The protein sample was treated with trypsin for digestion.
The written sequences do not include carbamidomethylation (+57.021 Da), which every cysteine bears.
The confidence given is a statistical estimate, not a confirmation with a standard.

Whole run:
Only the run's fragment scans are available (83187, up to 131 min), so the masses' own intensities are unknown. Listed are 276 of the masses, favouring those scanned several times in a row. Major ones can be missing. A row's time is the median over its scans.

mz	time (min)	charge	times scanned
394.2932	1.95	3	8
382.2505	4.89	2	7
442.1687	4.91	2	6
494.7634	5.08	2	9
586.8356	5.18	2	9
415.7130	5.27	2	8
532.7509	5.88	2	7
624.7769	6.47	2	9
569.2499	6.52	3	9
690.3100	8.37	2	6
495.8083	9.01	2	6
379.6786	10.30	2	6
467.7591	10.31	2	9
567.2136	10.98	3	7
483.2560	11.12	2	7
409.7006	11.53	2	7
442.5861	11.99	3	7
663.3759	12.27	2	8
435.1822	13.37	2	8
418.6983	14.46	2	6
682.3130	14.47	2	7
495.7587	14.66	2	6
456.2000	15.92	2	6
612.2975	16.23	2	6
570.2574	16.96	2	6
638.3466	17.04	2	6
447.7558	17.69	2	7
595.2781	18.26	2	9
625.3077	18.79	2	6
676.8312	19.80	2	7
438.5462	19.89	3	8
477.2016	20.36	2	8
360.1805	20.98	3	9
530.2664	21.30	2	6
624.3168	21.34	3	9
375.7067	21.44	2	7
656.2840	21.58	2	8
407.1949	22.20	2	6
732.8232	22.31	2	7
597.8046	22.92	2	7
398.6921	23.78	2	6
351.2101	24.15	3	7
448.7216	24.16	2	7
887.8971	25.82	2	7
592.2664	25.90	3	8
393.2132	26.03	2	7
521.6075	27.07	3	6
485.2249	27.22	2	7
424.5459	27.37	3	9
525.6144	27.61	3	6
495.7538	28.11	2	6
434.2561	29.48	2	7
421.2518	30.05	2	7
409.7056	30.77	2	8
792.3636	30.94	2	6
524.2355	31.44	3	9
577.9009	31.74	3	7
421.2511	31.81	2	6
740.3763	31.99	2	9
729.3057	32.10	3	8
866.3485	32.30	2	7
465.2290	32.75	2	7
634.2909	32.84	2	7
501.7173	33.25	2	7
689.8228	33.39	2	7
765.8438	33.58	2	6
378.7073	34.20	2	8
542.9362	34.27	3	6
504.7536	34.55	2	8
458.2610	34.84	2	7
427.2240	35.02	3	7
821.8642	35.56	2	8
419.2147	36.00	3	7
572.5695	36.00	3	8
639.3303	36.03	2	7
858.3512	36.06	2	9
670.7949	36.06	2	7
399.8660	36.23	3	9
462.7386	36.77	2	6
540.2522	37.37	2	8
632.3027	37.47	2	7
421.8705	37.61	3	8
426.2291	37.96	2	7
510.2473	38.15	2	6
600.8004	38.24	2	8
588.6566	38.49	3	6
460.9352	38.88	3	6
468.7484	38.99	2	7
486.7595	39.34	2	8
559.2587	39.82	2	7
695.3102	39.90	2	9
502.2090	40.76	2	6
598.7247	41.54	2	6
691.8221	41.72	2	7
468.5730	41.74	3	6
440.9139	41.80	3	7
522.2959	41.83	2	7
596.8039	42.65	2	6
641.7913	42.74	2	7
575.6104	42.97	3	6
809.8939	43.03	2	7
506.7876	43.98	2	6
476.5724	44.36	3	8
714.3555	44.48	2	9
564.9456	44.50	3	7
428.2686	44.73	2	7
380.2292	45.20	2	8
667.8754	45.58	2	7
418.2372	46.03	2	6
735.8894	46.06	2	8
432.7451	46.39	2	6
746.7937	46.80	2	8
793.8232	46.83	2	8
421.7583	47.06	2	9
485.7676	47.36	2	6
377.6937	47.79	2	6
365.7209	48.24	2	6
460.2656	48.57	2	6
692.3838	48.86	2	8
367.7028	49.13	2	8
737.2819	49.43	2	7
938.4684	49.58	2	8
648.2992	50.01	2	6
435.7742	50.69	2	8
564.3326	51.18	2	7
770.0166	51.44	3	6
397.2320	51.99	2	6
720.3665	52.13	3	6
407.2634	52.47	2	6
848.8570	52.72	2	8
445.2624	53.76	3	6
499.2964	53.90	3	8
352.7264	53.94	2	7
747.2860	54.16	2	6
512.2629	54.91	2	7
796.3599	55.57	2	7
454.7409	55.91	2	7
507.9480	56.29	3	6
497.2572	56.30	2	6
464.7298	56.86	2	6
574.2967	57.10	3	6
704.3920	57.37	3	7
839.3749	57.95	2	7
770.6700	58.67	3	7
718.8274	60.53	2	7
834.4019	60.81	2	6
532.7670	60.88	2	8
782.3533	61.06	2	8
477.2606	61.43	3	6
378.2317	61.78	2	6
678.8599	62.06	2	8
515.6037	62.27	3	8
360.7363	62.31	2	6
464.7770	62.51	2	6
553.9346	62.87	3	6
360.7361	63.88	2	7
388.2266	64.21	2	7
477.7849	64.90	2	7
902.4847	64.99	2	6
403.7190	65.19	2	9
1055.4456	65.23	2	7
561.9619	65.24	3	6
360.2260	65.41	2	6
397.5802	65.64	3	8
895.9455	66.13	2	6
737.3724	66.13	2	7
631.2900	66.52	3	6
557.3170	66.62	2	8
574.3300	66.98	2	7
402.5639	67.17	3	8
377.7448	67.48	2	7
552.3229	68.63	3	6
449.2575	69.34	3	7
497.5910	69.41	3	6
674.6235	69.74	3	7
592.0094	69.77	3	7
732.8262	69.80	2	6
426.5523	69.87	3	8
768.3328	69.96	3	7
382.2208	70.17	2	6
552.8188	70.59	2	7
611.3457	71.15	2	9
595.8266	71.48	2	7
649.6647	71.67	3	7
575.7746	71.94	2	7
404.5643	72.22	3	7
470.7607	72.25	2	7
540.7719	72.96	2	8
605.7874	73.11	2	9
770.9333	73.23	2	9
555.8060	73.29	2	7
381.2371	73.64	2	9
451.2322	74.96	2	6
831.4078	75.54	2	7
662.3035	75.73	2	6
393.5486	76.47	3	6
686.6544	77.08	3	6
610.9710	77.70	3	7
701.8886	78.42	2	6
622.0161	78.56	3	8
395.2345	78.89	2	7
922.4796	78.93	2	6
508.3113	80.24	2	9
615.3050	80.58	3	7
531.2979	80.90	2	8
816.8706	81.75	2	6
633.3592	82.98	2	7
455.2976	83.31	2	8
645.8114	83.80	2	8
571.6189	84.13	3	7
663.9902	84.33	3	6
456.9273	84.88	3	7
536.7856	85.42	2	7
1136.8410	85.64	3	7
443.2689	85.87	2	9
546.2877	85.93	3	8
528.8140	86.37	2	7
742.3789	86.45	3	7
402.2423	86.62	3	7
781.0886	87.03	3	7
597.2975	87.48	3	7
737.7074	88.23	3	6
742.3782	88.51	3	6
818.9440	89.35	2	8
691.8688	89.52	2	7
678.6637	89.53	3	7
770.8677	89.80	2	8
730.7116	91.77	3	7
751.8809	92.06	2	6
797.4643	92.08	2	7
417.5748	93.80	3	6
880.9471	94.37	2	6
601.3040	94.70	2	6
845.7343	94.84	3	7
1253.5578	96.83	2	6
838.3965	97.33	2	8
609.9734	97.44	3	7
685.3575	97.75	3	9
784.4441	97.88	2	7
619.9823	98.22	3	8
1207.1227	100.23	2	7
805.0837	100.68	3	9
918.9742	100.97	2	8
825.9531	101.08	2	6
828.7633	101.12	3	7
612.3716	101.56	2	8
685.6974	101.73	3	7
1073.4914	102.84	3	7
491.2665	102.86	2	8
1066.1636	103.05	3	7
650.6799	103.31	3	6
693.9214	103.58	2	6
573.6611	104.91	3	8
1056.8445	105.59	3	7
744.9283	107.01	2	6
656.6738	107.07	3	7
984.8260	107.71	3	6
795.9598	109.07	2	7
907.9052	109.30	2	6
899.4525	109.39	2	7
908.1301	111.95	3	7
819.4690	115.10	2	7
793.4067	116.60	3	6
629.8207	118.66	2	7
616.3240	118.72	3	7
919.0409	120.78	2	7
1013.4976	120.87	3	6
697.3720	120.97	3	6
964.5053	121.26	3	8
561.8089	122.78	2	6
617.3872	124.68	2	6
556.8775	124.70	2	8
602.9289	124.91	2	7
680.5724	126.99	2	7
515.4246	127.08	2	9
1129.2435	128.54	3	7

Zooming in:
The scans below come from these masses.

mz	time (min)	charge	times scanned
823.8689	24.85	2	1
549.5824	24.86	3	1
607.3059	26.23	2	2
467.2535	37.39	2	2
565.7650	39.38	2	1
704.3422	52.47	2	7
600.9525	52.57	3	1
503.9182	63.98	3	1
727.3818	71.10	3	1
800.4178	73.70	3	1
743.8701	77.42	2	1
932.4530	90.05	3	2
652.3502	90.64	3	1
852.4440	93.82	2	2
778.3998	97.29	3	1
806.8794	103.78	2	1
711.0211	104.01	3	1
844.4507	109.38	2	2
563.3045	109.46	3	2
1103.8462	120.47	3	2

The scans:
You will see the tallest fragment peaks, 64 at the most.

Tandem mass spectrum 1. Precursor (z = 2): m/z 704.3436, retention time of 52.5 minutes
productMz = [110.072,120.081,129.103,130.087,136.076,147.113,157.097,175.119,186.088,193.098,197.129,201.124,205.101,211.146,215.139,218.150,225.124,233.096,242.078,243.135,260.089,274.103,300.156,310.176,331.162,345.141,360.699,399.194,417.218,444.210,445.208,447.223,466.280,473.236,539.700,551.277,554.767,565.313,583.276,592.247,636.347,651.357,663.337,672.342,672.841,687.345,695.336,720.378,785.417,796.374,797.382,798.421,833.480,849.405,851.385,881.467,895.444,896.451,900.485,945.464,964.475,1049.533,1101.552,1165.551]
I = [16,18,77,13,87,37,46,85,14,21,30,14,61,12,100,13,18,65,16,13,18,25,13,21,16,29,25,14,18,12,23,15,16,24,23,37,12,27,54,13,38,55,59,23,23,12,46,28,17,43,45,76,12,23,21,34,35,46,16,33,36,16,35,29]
Plausible peptides:
#1 ASDAVLM(ox)GSIGGDAK 0.90
Ions assigned: y1-H2O+ 129.10, y1-NH3+ 130.09, y1+ 147.11, y2-NH3+ 201.12, y2+ 218.15, b3+ 274.10, b4+ 345.14, b5+ 444.21, y5+ 447.22, prec-CH4SO++ 672.34, prec-CH4SO++ M+1 672.84, prec-H2O++ 695.34, y9+ 851.39, y10-CH4SO+ 900.49, y10+ 964.48
Likely interfering peptide: EIGYMYGQYKR, 2+, precursor 704.34. Ions: y1+ 175.12, b2+ 243.14, b3+ 300.16, y3+ 466.28, y5+ 651.36, y7+ 945.46, y9+ 1165.55

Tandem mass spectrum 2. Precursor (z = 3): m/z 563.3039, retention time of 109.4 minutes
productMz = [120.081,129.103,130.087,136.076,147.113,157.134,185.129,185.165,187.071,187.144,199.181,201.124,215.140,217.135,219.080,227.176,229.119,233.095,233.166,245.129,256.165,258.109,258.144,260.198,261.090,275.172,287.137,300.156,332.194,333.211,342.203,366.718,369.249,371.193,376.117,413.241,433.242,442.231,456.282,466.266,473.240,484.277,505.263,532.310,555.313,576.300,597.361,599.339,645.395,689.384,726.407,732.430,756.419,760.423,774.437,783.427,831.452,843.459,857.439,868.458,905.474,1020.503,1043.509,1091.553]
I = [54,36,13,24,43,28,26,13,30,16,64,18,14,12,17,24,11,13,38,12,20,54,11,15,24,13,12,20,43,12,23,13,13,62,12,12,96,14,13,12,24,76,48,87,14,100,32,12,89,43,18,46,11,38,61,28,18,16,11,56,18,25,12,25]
Plausible peptides:
#1 LLDAAIADMELVTGQK 0.99
Ions assigned: y1-H2O+ 129.10, y1-NH3+ 130.09, y1+ 147.11, int AI-CO 157.13, int AI 185.13, int DA 187.07, a2+ 199.18, int VT 201.12, b2+ 227.18, int LD 229.12, int ME-CO 233.10, int AAI 256.17, int DAA 258.11, y2-NH3+ 258.14, int ME 261.09, y2+ 275.17, int TGQ 287.14, int LDA 300.16, y3+ 332.19, b3+ 342.20, int LDAA 371.19, int DME 376.12, b4+ 413.24, y4+ 433.24, a5+ 456.28, b5-H2O+ 466.27, int MELV 473.24, b5+ 484.28, y5+ 532.31, b6+ 597.36, y6+ 645.40, y7-H2O+ 756.42, y7+ 774.44, b8+ 783.43, y8+ 905.47, y9+ 1020.50, b10+ 1043.51

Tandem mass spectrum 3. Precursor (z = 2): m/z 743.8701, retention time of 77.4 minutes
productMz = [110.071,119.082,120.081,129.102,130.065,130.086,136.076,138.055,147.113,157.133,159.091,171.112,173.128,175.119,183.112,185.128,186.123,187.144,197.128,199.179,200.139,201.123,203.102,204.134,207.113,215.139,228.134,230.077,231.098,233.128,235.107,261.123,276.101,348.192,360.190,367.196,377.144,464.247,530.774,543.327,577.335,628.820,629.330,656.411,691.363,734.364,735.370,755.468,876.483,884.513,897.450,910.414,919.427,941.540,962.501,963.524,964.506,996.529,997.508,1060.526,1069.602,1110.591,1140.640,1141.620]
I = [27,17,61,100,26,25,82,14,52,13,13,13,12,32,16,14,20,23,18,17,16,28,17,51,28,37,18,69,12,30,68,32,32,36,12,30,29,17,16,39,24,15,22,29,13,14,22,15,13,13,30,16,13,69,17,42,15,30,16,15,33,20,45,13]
Plausible peptides:
#1 DNFFSGKNPLYGK 0.99
Ions assigned: immonium F 120.08, y1-H2O+ 129.10, y1-NH3+ 130.09, immonium Y 136.08, y1+ 147.11, y2-H2O+ 186.12, y2+ 204.13, b2+ 230.08, y3+ 367.20, b3+ 377.14, y5+ 577.34, y11++ 629.33, y8+ 876.48, b8+ 910.41, y9+ 963.52, y10+ 1110.59

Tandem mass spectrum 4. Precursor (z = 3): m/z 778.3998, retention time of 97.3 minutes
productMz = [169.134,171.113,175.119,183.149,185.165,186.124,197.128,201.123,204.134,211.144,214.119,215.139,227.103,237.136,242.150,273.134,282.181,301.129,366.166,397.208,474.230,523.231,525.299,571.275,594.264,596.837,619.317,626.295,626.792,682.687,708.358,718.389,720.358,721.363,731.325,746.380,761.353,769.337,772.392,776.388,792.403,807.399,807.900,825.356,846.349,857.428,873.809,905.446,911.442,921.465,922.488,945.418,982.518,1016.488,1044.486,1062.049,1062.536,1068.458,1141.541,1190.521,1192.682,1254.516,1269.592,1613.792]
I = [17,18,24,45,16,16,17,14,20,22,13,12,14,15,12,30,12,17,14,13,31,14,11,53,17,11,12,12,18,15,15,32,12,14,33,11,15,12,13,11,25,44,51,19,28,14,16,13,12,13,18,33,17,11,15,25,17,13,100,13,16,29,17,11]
Plausible peptides:
#1 PIADKLQQGLQPVVDHATCSR 0.90
Ions assigned: int PV-CO 169.13, int GL 171.11, y1+ 175.12, a2+ 183.15, int PV 197.13, b2+ 211.14, int LQ 242.15, b3+ 282.18, y6++ 366.17, b4+ 397.21, y4+ 523.23, b5+ 525.30, y10++ 571.28, y5+ 594.26, b11++ 596.84, int PVVDHA 619.32, y11-H2O++ 626.30, y11-NH3++ 626.79, y19+++ 708.36, y13++ 720.36, y6+ 731.33, prec-H2O+++ 772.39, y7+ 846.35, y8+ 945.42, y9+ 1044.49, y19++ 1062.05, y10+ 1141.54, b11+ 1192.68, y11+ 1269.59

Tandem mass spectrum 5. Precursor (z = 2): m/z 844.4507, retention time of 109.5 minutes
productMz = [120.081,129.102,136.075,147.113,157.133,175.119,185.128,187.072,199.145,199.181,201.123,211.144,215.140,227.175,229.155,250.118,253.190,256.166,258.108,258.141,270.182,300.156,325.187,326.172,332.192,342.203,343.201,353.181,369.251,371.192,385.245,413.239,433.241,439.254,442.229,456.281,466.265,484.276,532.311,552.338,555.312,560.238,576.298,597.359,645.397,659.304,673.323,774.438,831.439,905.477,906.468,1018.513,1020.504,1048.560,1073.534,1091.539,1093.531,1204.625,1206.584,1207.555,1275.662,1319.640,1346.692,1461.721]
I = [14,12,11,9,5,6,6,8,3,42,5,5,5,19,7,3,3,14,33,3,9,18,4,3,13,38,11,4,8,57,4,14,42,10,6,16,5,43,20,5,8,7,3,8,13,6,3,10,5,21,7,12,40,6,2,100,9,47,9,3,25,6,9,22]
The same neutral mass as scan 2, in a different charge state and at about the same time. Shared peaks include that scan's y1+, y3+, y4+, y5+, y6+, y7+, y8+ and y9+.
Plausible peptides:
#1 LLDAAIADMELVTGQK 0.99
Ions assigned: y1-H2O+ 129.10, y1+ 147.11, int AI-CO 157.13, int AI 185.13, int DA 187.07, a2+ 199.18, int VT 201.12, b2+ 227.18, int AAI 256.17, int DAA 258.11, int LDA 300.16, y3+ 332.19, b3+ 342.20, int LDAA 371.19, a4+ 385.25, b4+ 413.24, y4+ 433.24, a5+ 456.28, b5-H2O+ 466.27, b5+ 484.28, y5+ 532.31, b6+ 597.36, y6+ 645.40, y7+ 774.44, y8+ 905.48, y9+ 1020.50, y10-H2O+ 1073.53, y10+ 1091.54, y11+ 1204.63, y12+ 1275.66, y13+ 1346.69, y14+ 1461.72

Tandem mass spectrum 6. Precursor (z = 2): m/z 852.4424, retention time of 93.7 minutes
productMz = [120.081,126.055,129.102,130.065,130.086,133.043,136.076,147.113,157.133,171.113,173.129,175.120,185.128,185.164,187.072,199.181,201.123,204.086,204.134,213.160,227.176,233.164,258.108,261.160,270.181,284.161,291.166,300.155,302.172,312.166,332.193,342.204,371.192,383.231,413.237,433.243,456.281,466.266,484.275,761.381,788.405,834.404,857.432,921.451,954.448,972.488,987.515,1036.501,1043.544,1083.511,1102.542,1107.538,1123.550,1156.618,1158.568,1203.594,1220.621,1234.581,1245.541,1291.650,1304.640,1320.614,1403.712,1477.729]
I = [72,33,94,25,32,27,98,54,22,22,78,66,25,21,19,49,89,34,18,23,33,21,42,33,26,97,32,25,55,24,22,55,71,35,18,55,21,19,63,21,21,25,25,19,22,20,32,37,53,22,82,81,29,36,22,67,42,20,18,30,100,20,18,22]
Compared with scan 2, the neutral mass is about 15.98 Da heavier. Recurring here: that scan's b2+, b3+, b4+, b5+, y1+, y3+ and y4+. Shifted by that mass: that scan's y9+ to 1036.50.
Plausible peptides:
#1 LLDAAIADM(ox)ELVTGQK 0.90
Ions assigned: y1-H2O+ 129.10, y1-NH3+ 130.09, y1+ 147.11, a2+ 199.18, b2+ 227.18, int DAA 258.11, int LDA 300.16, y3+ 332.19, b3+ 342.20, int LDAA 371.19, b4+ 413.24, y4+ 433.24, a5+ 456.28, b5-H2O+ 466.27, b5+ 484.28, y9+ 1036.50, y10-CH4SO+ 1043.54, y10+ 1107.54, y11-CH4SO+ 1156.62, y11-NH3+ 1203.59, y11+ 1220.62, y12+ 1291.65, y14+ 1477.73

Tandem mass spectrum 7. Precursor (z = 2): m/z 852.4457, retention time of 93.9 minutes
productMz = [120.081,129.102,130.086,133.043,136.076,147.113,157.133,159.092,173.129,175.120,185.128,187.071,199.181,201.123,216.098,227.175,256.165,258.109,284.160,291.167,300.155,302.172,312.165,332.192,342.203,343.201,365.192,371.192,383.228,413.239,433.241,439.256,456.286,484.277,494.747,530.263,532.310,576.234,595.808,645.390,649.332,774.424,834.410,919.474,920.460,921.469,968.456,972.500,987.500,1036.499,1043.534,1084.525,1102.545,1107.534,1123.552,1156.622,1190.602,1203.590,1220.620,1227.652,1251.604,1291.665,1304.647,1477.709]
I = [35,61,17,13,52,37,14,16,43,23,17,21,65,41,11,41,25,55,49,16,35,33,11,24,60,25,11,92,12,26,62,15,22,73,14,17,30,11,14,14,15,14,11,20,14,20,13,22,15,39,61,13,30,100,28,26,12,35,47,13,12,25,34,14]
Same precursor as scan 6 and at about the same time. The peaks in common include scan 6's y1+, y3+, y4+, y9+, y10+, y11+, y12+ and y14+.
Plausible peptides:
#1 LLDAAIADM(ox)ELVTGQK 0.99
Ions assigned: y1-H2O+ 129.10, y1-NH3+ 130.09, y1+ 147.11, a2+ 199.18, b2+ 227.18, int AAI 256.17, int DAA 258.11, int LDA 300.16, y3+ 332.19, b3+ 342.20, int LDAA 371.19, b4+ 413.24, y4+ 433.24, b5+ 484.28, y5+ 532.31, y6+ 645.39, y8+ 921.47, y9-CH4SO+ 972.50, y9+ 1036.50, y10-CH4SO+ 1043.53, y10+ 1107.53, y11-CH4SO+ 1156.62, y11-NH3+ 1203.59, y11+ 1220.62, y12-CH4SO+ 1227.65, y12+ 1291.67, y14+ 1477.71

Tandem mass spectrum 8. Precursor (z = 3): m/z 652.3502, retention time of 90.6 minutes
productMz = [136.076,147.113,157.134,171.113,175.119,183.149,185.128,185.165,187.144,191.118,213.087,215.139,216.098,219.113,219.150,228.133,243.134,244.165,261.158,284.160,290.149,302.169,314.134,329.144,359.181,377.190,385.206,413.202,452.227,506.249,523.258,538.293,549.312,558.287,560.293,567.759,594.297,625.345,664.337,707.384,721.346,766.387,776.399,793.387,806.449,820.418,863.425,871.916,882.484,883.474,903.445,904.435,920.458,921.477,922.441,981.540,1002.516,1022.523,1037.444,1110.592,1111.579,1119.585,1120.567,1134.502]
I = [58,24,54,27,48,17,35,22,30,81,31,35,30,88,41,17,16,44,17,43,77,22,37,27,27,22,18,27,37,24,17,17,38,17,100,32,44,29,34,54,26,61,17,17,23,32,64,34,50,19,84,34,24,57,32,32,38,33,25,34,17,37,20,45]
Plausible peptides:
#1 AFAIAEQLEVGTVHINNK with an M+1 precursor 0.98
Ions assigned: y1+ 147.11, a2+ 191.12, b2+ 219.11, y2+ 261.16, b3+ 290.15, int AEQ 329.14, int AIAE 385.21, y5+ 625.35, y6-NH3+ 707.38, y14++ 776.40, y8+ 882.48, y9+ 981.54, y10+ 1110.59, b11-H2O+ 1111.58

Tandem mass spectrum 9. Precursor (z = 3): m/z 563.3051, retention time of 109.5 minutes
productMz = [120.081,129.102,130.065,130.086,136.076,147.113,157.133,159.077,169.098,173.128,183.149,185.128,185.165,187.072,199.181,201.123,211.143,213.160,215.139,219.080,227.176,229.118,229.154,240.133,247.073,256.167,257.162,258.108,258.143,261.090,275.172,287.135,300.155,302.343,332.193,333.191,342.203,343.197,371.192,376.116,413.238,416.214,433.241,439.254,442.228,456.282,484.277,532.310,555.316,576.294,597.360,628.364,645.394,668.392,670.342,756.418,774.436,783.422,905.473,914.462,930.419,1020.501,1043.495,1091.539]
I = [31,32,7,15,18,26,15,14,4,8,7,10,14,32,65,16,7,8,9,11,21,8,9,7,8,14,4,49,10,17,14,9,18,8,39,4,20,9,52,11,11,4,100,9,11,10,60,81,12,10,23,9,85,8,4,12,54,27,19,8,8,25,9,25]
Same precursor as scan 2 and at about the same time. The peaks in common include scan 2's y2+, y3+, y4+, y5+, y6+, y7+, y8+ and y9+.
Plausible peptides:
#1 LLDAAIADMELVTGQK 0.99
Ions assigned: y1-H2O+ 129.10, y1-NH3+ 130.09, y1+ 147.11, int AI-CO 157.13, int TG 159.08, int VT-CO 173.13, int AI 185.13, int LV-CO 185.17, int DA 187.07, a2+ 199.18, int VT 201.12, int LV 213.16, int DM-CO 219.08, b2+ 227.18, int LD 229.12, int DM 247.07, int AAI 256.17, y2-H2O+ 257.16, int DAA 258.11, y2-NH3+ 258.14, int ME 261.09, y2+ 275.17, int TGQ 287.14, int LDA 300.16, y3+ 332.19, b3+ 342.20, int LDAA 371.19, int DME 376.12, b4+ 413.24, y4-NH3+ 416.21, y4+ 433.24, a5+ 456.28, b5+ 484.28, y5+ 532.31, b6+ 597.36, y6-NH3+ 628.36, y6+ 645.39, b7+ 668.39, y7-H2O+ 756.42, y7+ 774.44, b8+ 783.42, y8+ 905.47, b9+ 914.46, y9+ 1020.50, b10+ 1043.50, y10+ 1091.54

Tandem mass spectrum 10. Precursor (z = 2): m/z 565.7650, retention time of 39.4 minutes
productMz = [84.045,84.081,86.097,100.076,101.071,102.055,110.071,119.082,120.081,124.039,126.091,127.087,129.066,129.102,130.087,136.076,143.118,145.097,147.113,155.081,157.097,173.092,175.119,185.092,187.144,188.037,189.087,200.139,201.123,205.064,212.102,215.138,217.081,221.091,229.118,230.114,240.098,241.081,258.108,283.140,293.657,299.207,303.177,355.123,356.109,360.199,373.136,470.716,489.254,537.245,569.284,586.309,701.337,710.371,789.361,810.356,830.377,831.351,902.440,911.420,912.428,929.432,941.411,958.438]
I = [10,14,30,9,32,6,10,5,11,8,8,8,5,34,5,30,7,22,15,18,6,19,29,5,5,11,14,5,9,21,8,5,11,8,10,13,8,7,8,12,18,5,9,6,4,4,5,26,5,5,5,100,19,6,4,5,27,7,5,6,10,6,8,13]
Plausible peptides:
#1 ATQEDPWQR 0.99
Ions assigned: immonium E-H2O 84.05, immonium Q 101.07, immonium E 102.06, a2+ 145.10, b2-H2O+ 155.08, b2+ 173.09, y1+ 175.12, int TQ-H2O 212.10, int TQ 230.11, int QE-H2O 240.10, int QE 258.11, b3-H2O+ 283.14, y4++ 293.66, y2+ 303.18, int QED-H2O 355.12, int QED 373.14, y7-H2O++ 470.72, y3+ 489.25, y4-NH3+ 569.28, y4+ 586.31, y5+ 701.34, y6+ 830.38, y7-NH3+ 941.41, y7+ 958.44

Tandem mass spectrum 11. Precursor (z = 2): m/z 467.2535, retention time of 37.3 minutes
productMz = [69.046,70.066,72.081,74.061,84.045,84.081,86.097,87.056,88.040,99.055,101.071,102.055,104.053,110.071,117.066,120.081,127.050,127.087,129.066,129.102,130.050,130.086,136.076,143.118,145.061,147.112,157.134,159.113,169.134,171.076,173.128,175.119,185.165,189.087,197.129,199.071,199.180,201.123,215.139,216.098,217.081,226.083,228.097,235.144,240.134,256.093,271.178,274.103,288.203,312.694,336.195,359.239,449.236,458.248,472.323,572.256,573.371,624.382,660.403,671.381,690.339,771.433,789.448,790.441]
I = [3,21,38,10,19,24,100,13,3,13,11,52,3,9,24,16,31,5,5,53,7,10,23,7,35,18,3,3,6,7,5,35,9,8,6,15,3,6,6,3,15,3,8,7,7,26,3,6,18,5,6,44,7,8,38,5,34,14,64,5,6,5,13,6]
Plausible peptides:
#1 GSESTLALR 0.99
Ions assigned: immonium T 74.06, immonium E-H2O 84.05, immonium L/I 86.10, immonium E 102.06, a2+ 117.07, b2-H2O+ 127.05, b2+ 145.06, int ST-H2O 171.08, y1+ 175.12, int ST 189.09, int TL-H2O 197.13, int SE-H2O 199.07, int TL 215.14, int SE 217.08, b3-H2O+ 256.09, y2-NH3+ 271.18, b3+ 274.10, y2+ 288.20, y3+ 359.24, prec-H2O++ 458.25, y4+ 472.32, y5+ 573.37, y6+ 660.40, y7-H2O+ 771.43, y7+ 789.45

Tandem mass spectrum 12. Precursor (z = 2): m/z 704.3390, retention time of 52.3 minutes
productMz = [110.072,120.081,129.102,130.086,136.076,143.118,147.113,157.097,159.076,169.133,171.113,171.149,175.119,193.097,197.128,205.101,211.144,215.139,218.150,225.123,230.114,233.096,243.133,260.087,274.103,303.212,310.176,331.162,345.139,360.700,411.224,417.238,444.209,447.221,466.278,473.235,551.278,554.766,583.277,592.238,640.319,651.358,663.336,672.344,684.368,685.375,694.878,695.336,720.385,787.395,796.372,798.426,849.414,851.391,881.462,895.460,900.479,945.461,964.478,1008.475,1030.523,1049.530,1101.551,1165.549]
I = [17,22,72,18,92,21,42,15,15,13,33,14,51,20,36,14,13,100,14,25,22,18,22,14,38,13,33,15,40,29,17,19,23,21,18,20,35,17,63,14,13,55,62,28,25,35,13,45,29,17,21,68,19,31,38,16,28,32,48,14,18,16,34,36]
Same precursor as scan 1 and at about the same time. Recurring here: that scan's b3+, b4+, b5+, y1+, y2+, y5+, y9+ and y10+.
Plausible peptides:
#1 ASDAVLM(ox)GSIGGDAK 0.95
Ions assigned: y1-H2O+ 129.10, y1-NH3+ 130.09, y1+ 147.11, b2+ 159.08, y2+ 218.15, b3+ 274.10, b4+ 345.14, b5+ 444.21, y5+ 447.22, prec-CH4SO++ 672.34, prec-H2O++ 695.34, y9-CH4SO+ 787.40, y9+ 851.39, y10-CH4SO+ 900.48, y10+ 964.48
Likely interfering peptide: EIGYMYGQYKR, 2+, precursor 704.34. Ions: y1+ 175.12, b2+ 243.13, y2+ 303.21, y3+ 466.28, y5+ 651.36, y7+ 945.46, y9+ 1165.55

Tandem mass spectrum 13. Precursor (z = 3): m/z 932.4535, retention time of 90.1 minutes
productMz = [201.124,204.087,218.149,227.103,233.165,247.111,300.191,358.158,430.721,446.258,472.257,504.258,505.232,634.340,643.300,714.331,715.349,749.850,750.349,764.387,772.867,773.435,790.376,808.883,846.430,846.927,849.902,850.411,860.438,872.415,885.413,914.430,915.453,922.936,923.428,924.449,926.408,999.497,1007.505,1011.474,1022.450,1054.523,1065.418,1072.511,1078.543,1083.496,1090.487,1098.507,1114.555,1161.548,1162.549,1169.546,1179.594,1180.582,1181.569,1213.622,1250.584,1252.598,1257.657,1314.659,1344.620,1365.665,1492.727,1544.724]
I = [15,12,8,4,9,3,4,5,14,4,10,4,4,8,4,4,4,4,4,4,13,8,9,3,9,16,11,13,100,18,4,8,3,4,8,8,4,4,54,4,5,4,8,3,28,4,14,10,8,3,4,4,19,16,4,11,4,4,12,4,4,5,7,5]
Plausible peptides: unassigned

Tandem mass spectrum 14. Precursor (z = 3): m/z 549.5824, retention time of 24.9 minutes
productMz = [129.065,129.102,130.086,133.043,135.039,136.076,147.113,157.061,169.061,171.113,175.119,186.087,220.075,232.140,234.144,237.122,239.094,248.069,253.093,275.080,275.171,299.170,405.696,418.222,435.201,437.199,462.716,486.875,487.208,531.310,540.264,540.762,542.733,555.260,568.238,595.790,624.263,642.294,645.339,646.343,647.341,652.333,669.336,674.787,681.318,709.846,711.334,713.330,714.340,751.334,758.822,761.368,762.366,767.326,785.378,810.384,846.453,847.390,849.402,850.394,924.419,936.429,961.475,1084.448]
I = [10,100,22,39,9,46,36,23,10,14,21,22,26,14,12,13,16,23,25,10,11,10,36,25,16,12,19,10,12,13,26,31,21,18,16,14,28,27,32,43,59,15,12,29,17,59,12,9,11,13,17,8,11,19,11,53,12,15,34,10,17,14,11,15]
Plausible peptides:
#1 LGQTYCNPASHGEGR 0.99
Ions assigned: immonium C(cam) 133.04, immonium Y 136.08, b2+ 171.11, y1+ 175.12, y2+ 232.14, b3+ 299.17, y8++ 405.70, y9++ 462.72, y10++ 542.73, y5+ 555.26, y11++ 624.26, y6+ 642.29, y12++ 674.79, y7+ 713.33, y14++ 767.33, y8+ 810.38, y9+ 924.42, y10+ 1084.45

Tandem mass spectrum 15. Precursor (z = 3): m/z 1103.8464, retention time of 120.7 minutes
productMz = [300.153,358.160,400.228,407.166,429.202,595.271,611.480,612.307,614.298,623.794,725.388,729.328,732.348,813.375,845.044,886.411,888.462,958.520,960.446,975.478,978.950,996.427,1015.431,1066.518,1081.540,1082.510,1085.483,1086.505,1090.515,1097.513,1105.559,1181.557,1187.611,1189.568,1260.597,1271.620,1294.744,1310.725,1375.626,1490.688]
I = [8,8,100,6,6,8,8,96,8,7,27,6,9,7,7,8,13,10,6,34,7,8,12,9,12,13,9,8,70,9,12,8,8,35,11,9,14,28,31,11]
Plausible peptides:
#1 ALEDPSSEWGDKIMELMDAVDSYIPDPQR with an M+2 precursor 0.90
Ions assigned: int LED 358.16, y3+ 400.23, b4+ 429.20, b6-H2O+ 595.27, y5+ 612.31, y6+ 725.39, y7+ 888.46, y8+ 975.48, b9+ 1015.43, y9+ 1090.52, prec-NH3+++ 1097.51, y10+ 1189.57, y11+ 1260.60, y12+ 1375.63

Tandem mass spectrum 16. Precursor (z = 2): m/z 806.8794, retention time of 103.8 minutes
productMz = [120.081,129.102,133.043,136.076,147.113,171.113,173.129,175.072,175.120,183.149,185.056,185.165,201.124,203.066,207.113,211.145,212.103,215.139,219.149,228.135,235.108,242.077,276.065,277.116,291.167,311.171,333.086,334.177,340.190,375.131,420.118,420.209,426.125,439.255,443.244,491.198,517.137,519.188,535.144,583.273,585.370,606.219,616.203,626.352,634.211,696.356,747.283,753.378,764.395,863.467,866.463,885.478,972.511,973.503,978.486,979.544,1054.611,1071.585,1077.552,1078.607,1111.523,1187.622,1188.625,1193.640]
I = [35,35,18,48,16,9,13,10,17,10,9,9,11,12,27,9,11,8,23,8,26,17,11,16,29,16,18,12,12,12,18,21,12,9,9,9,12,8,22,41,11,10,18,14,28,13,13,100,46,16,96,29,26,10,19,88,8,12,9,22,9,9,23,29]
Plausible peptides:
#1 DSGCDVIIGLYEGSK 0.99
Ions assigned: y1-H2O+ 129.10, immonium C(cam) 133.04, immonium Y 136.08, y1+ 147.11, int IG 171.11, a2+ 175.07, b2-H2O+ 185.06, b2+ 203.07, b3-H2O+ 242.08, int CD 276.07, y3+ 291.17, int GCD 333.09, int GLY 334.18, int CDV 375.13, b4+ 420.12, y4+ 420.21, b5-H2O+ 517.14, b5+ 535.14, y5+ 583.27, a6+ 606.22, b6-H2O+ 616.20, b6+ 634.21, y6+ 696.36, y7+ 753.38, y8+ 866.46, y9+ 979.54, y10+ 1078.61, y11+ 1193.64

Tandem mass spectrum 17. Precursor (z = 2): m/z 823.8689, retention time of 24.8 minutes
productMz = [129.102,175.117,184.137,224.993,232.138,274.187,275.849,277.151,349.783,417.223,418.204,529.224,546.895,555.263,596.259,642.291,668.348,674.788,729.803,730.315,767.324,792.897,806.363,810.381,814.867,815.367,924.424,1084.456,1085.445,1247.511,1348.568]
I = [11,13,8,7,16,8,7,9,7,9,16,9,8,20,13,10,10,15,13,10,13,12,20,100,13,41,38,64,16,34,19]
The same neutral mass as scan 14, at another charge and at about the same time. Shared peaks include that scan's y2+, y5+, y6+, y8+, y9+, y10+, y12++ and y14++.
Plausible peptides:
#1 LGQTYCNPASHGEGR 0.99
Ions assigned: y1+ 175.12, y2+ 232.14, y4+ 418.20, y5+ 555.26, y6+ 642.29, y12++ 674.79, y13-H2O++ 729.80, y13-NH3++ 730.32, y14++ 767.32, y8+ 810.38, prec-H2O++ 814.87, prec-NH3++ 815.37, y9+ 924.42, y10+ 1084.46, y11+ 1247.51, y12+ 1348.57

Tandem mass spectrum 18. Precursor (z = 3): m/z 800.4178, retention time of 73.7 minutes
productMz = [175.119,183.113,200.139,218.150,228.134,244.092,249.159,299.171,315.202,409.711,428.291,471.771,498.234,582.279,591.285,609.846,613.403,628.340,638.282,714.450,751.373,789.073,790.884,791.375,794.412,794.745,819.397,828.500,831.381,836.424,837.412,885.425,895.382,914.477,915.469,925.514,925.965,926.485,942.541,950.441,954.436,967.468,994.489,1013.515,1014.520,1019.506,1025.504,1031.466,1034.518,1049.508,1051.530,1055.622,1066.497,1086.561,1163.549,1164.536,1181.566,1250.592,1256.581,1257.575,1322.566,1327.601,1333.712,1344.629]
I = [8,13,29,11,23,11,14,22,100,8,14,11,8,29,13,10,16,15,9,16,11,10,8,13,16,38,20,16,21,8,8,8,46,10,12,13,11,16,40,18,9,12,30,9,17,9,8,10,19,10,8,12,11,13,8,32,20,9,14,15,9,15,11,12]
Plausible peptides:
#1 QVAIHSAEMVDYLNNTGKIPAK 0.99
Ions assigned: a2+ 200.14, y2+ 218.15, b2+ 228.13, b3+ 299.17, y3+ 315.20, b8-H2O++ 409.71, y4+ 428.29, y9++ 471.77, b11-H2O++ 582.28, b11++ 591.29, y11++ 609.85, y6+ 613.40, y7+ 714.45, prec-H2O+++ 794.41, prec-NH3+++ 794.75, b8-NH3+ 819.40, y8+ 828.50, b8+ 836.42, b16-NH3++ 885.43, y9-NH3+ 925.51, y17++ 925.97, y9+ 942.54, b9-NH3+ 950.44, b9+ 967.47, y18++ 994.49, b19-NH3++ 1034.52, b10-NH3+ 1049.51, y10+ 1055.62, y20++ 1086.56, b11-H2O+ 1163.55, b11-NH3+ 1164.54, b11+ 1181.57, b12-NH3+ 1327.60, y12+ 1333.71, b12+ 1344.63

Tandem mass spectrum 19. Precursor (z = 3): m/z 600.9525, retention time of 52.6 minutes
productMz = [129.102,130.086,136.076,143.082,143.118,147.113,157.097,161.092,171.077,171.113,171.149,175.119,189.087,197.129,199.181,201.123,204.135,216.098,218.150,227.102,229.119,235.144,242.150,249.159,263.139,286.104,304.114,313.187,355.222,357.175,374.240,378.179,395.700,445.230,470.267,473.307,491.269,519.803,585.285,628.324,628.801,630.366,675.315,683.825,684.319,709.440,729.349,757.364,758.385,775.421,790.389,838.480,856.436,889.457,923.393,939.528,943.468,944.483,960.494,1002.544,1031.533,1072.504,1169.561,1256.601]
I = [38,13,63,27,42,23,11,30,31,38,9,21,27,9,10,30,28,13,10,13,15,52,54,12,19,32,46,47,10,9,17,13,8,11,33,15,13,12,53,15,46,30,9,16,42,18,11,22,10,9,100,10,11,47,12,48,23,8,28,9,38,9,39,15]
Plausible peptides:
#1 STDLQSPESVEHLCAK 0.99
Ions assigned: y1-H2O+ 129.10, y1-NH3+ 130.09, y1+ 147.11, a2+ 161.09, b2-H2O+ 171.08, b2+ 189.09, y2-NH3+ 201.12, y2+ 218.15, b3-H2O+ 286.10, b3+ 304.11, int DLQ 357.18, y3+ 378.18, y4+ 491.27, y10++ 585.29, y5+ 628.32, y11++ 628.80, y12-H2O++ 683.83, y12-NH3++ 684.32, b7+ 729.35, y6+ 757.36, y7+ 856.44, y8+ 943.47, y9+ 1072.50, y10+ 1169.56, y11+ 1256.60

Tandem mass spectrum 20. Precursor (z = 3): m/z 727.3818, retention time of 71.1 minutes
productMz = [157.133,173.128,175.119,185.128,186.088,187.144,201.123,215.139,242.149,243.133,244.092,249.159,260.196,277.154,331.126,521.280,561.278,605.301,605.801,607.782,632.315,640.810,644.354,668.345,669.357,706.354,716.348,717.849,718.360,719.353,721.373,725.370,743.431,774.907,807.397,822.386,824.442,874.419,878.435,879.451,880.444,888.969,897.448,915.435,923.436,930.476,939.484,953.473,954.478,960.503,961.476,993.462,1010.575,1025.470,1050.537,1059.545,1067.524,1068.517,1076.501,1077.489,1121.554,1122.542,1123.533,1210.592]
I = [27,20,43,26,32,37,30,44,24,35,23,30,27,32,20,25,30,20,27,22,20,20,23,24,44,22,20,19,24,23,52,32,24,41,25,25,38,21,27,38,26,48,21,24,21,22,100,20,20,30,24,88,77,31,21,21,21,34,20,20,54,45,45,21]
Plausible peptides:
#1 SSKTEVVASAVKDATNSMNIK 0.99
Ions assigned: y2+ 260.20, b11-H2O++ 521.28, y10++ 561.28, b6+ 632.32, y19+++ 669.36, y6+ 706.35, prec-H2O+++ 721.37, y14++ 725.37, y15++ 774.91, y7+ 807.40, y16++ 824.44, y8+ 878.44, y17-NH3++ 880.44, y17++ 888.97, y18-H2O++ 930.48, y18++ 939.48, b10+ 960.50, y9+ 993.46, y10+ 1121.55

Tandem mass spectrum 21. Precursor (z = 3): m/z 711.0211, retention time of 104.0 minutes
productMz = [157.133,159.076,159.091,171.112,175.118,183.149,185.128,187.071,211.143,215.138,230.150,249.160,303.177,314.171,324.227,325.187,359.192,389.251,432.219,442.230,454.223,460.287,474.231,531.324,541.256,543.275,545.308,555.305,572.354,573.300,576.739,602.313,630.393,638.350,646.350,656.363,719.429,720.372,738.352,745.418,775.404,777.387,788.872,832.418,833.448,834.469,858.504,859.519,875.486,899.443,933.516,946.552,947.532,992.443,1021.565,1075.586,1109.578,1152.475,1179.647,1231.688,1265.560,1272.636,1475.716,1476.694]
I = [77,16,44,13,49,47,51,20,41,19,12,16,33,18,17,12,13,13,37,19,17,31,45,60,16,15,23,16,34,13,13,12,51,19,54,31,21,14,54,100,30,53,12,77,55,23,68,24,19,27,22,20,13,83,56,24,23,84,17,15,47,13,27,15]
Plausible peptides:
#1 AIEAGLTPILCCGETLEQR 0.99
Ions assigned: a2+ 157.13, int GE-CO 159.08, int GL 171.11, y1+ 175.12, int PI-CO 183.15, b2+ 185.13, int GE 187.07, int PI 211.14, int LT 215.14, y2+ 303.18, b3+ 314.17, int PIL 324.23, y3+ 432.22, b5+ 442.23, y4+ 545.31, b6+ 555.31, y9++ 576.74, b7-H2O+ 638.35, y5+ 646.35, b7+ 656.36, y12++ 738.35, y6+ 775.40, y13++ 788.87, y7+ 832.42, y8+ 992.44, y9+ 1152.48, y10+ 1265.56, y12+ 1475.72

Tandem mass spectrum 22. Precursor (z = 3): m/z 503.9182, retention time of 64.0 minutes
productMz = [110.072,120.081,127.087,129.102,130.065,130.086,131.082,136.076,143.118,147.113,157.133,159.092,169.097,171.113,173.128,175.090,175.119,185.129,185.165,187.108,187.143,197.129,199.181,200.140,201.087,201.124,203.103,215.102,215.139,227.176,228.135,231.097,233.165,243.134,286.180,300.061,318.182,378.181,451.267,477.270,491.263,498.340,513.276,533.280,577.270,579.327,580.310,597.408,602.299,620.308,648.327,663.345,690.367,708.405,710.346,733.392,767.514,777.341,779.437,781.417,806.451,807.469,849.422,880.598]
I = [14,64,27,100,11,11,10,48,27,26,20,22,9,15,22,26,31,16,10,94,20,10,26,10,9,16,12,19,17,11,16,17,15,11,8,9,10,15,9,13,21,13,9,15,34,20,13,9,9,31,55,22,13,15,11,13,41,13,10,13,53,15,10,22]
Plausible peptides:
#1 DVTEEEVKEIYR 0.99
Ions assigned: immonium Y 136.08, y1+ 175.12, a2+ 187.11, b2+ 215.10, y3+ 451.27, y8++ 533.28, y4+ 580.31, y10++ 648.33, y5+ 708.41, y6+ 807.47

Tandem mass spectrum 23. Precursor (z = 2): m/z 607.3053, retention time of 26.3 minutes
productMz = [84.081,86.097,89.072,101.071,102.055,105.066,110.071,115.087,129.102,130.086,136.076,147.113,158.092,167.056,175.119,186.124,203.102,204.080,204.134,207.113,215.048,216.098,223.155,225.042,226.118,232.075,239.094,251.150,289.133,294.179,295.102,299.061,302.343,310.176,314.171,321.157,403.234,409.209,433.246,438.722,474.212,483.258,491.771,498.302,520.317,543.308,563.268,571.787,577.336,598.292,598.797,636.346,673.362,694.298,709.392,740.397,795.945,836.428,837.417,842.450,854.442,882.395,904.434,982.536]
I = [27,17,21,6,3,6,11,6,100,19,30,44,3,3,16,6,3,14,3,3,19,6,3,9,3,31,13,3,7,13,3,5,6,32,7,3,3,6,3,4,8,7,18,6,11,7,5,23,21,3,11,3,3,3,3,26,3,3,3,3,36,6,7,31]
Plausible peptides:
#1 ACKNYGPLYK 0.99
Ions assigned: immonium K-NH3 84.08, immonium L/I 86.10, y1-H2O+ 129.10, y1-NH3+ 130.09, immonium Y 136.08, y1+ 147.11, a2+ 204.08, b2+ 232.08, int CK 289.13, y2+ 310.18, b4+ 474.21, y8-NH3++ 483.26, y8++ 491.77, y4+ 520.32, y9-NH3++ 563.27, y9++ 571.79, y5+ 577.34, prec-NH3++ 598.80, b6+ 694.30, y6+ 740.40, y7-NH3+ 837.42, y7+ 854.44, b8+ 904.43, y8+ 982.54

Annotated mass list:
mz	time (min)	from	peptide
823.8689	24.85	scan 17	LGQTYCNPASHGEGR
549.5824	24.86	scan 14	LGQTYCNPASHGEGR
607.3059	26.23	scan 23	ACKNYGPLYK
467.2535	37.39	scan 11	GSESTLALR
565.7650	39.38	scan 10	ATQEDPWQR
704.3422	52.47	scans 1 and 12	ASDAVLM(ox)GSIGGDAK
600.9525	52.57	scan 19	STDLQSPESVEHLCAK
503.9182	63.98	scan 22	DVTEEEVKEIYR
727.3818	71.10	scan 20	SSKTEVVASAVKDATNSMNIK
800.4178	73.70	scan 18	QVAIHSAEMVDYLNNTGKIPAK
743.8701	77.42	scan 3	DNFFSGKNPLYGK
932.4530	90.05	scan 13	unknown
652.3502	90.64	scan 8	AFAIAEQLEVGTVHINNK with an M+1 precursor
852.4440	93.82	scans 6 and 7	LLDAAIADM(ox)ELVTGQK
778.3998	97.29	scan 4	PIADKLQQGLQPVVDHATCSR
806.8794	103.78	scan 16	DSGCDVIIGLYEGSK
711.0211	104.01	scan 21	AIEAGLTPILCCGETLEQR
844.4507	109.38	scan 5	LLDAAIADMELVTGQK
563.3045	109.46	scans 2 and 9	LLDAAIADMELVTGQK
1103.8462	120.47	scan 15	ALEDPSSEWGDKIMELMDAVDSYIPDPQR with an M+2 precursor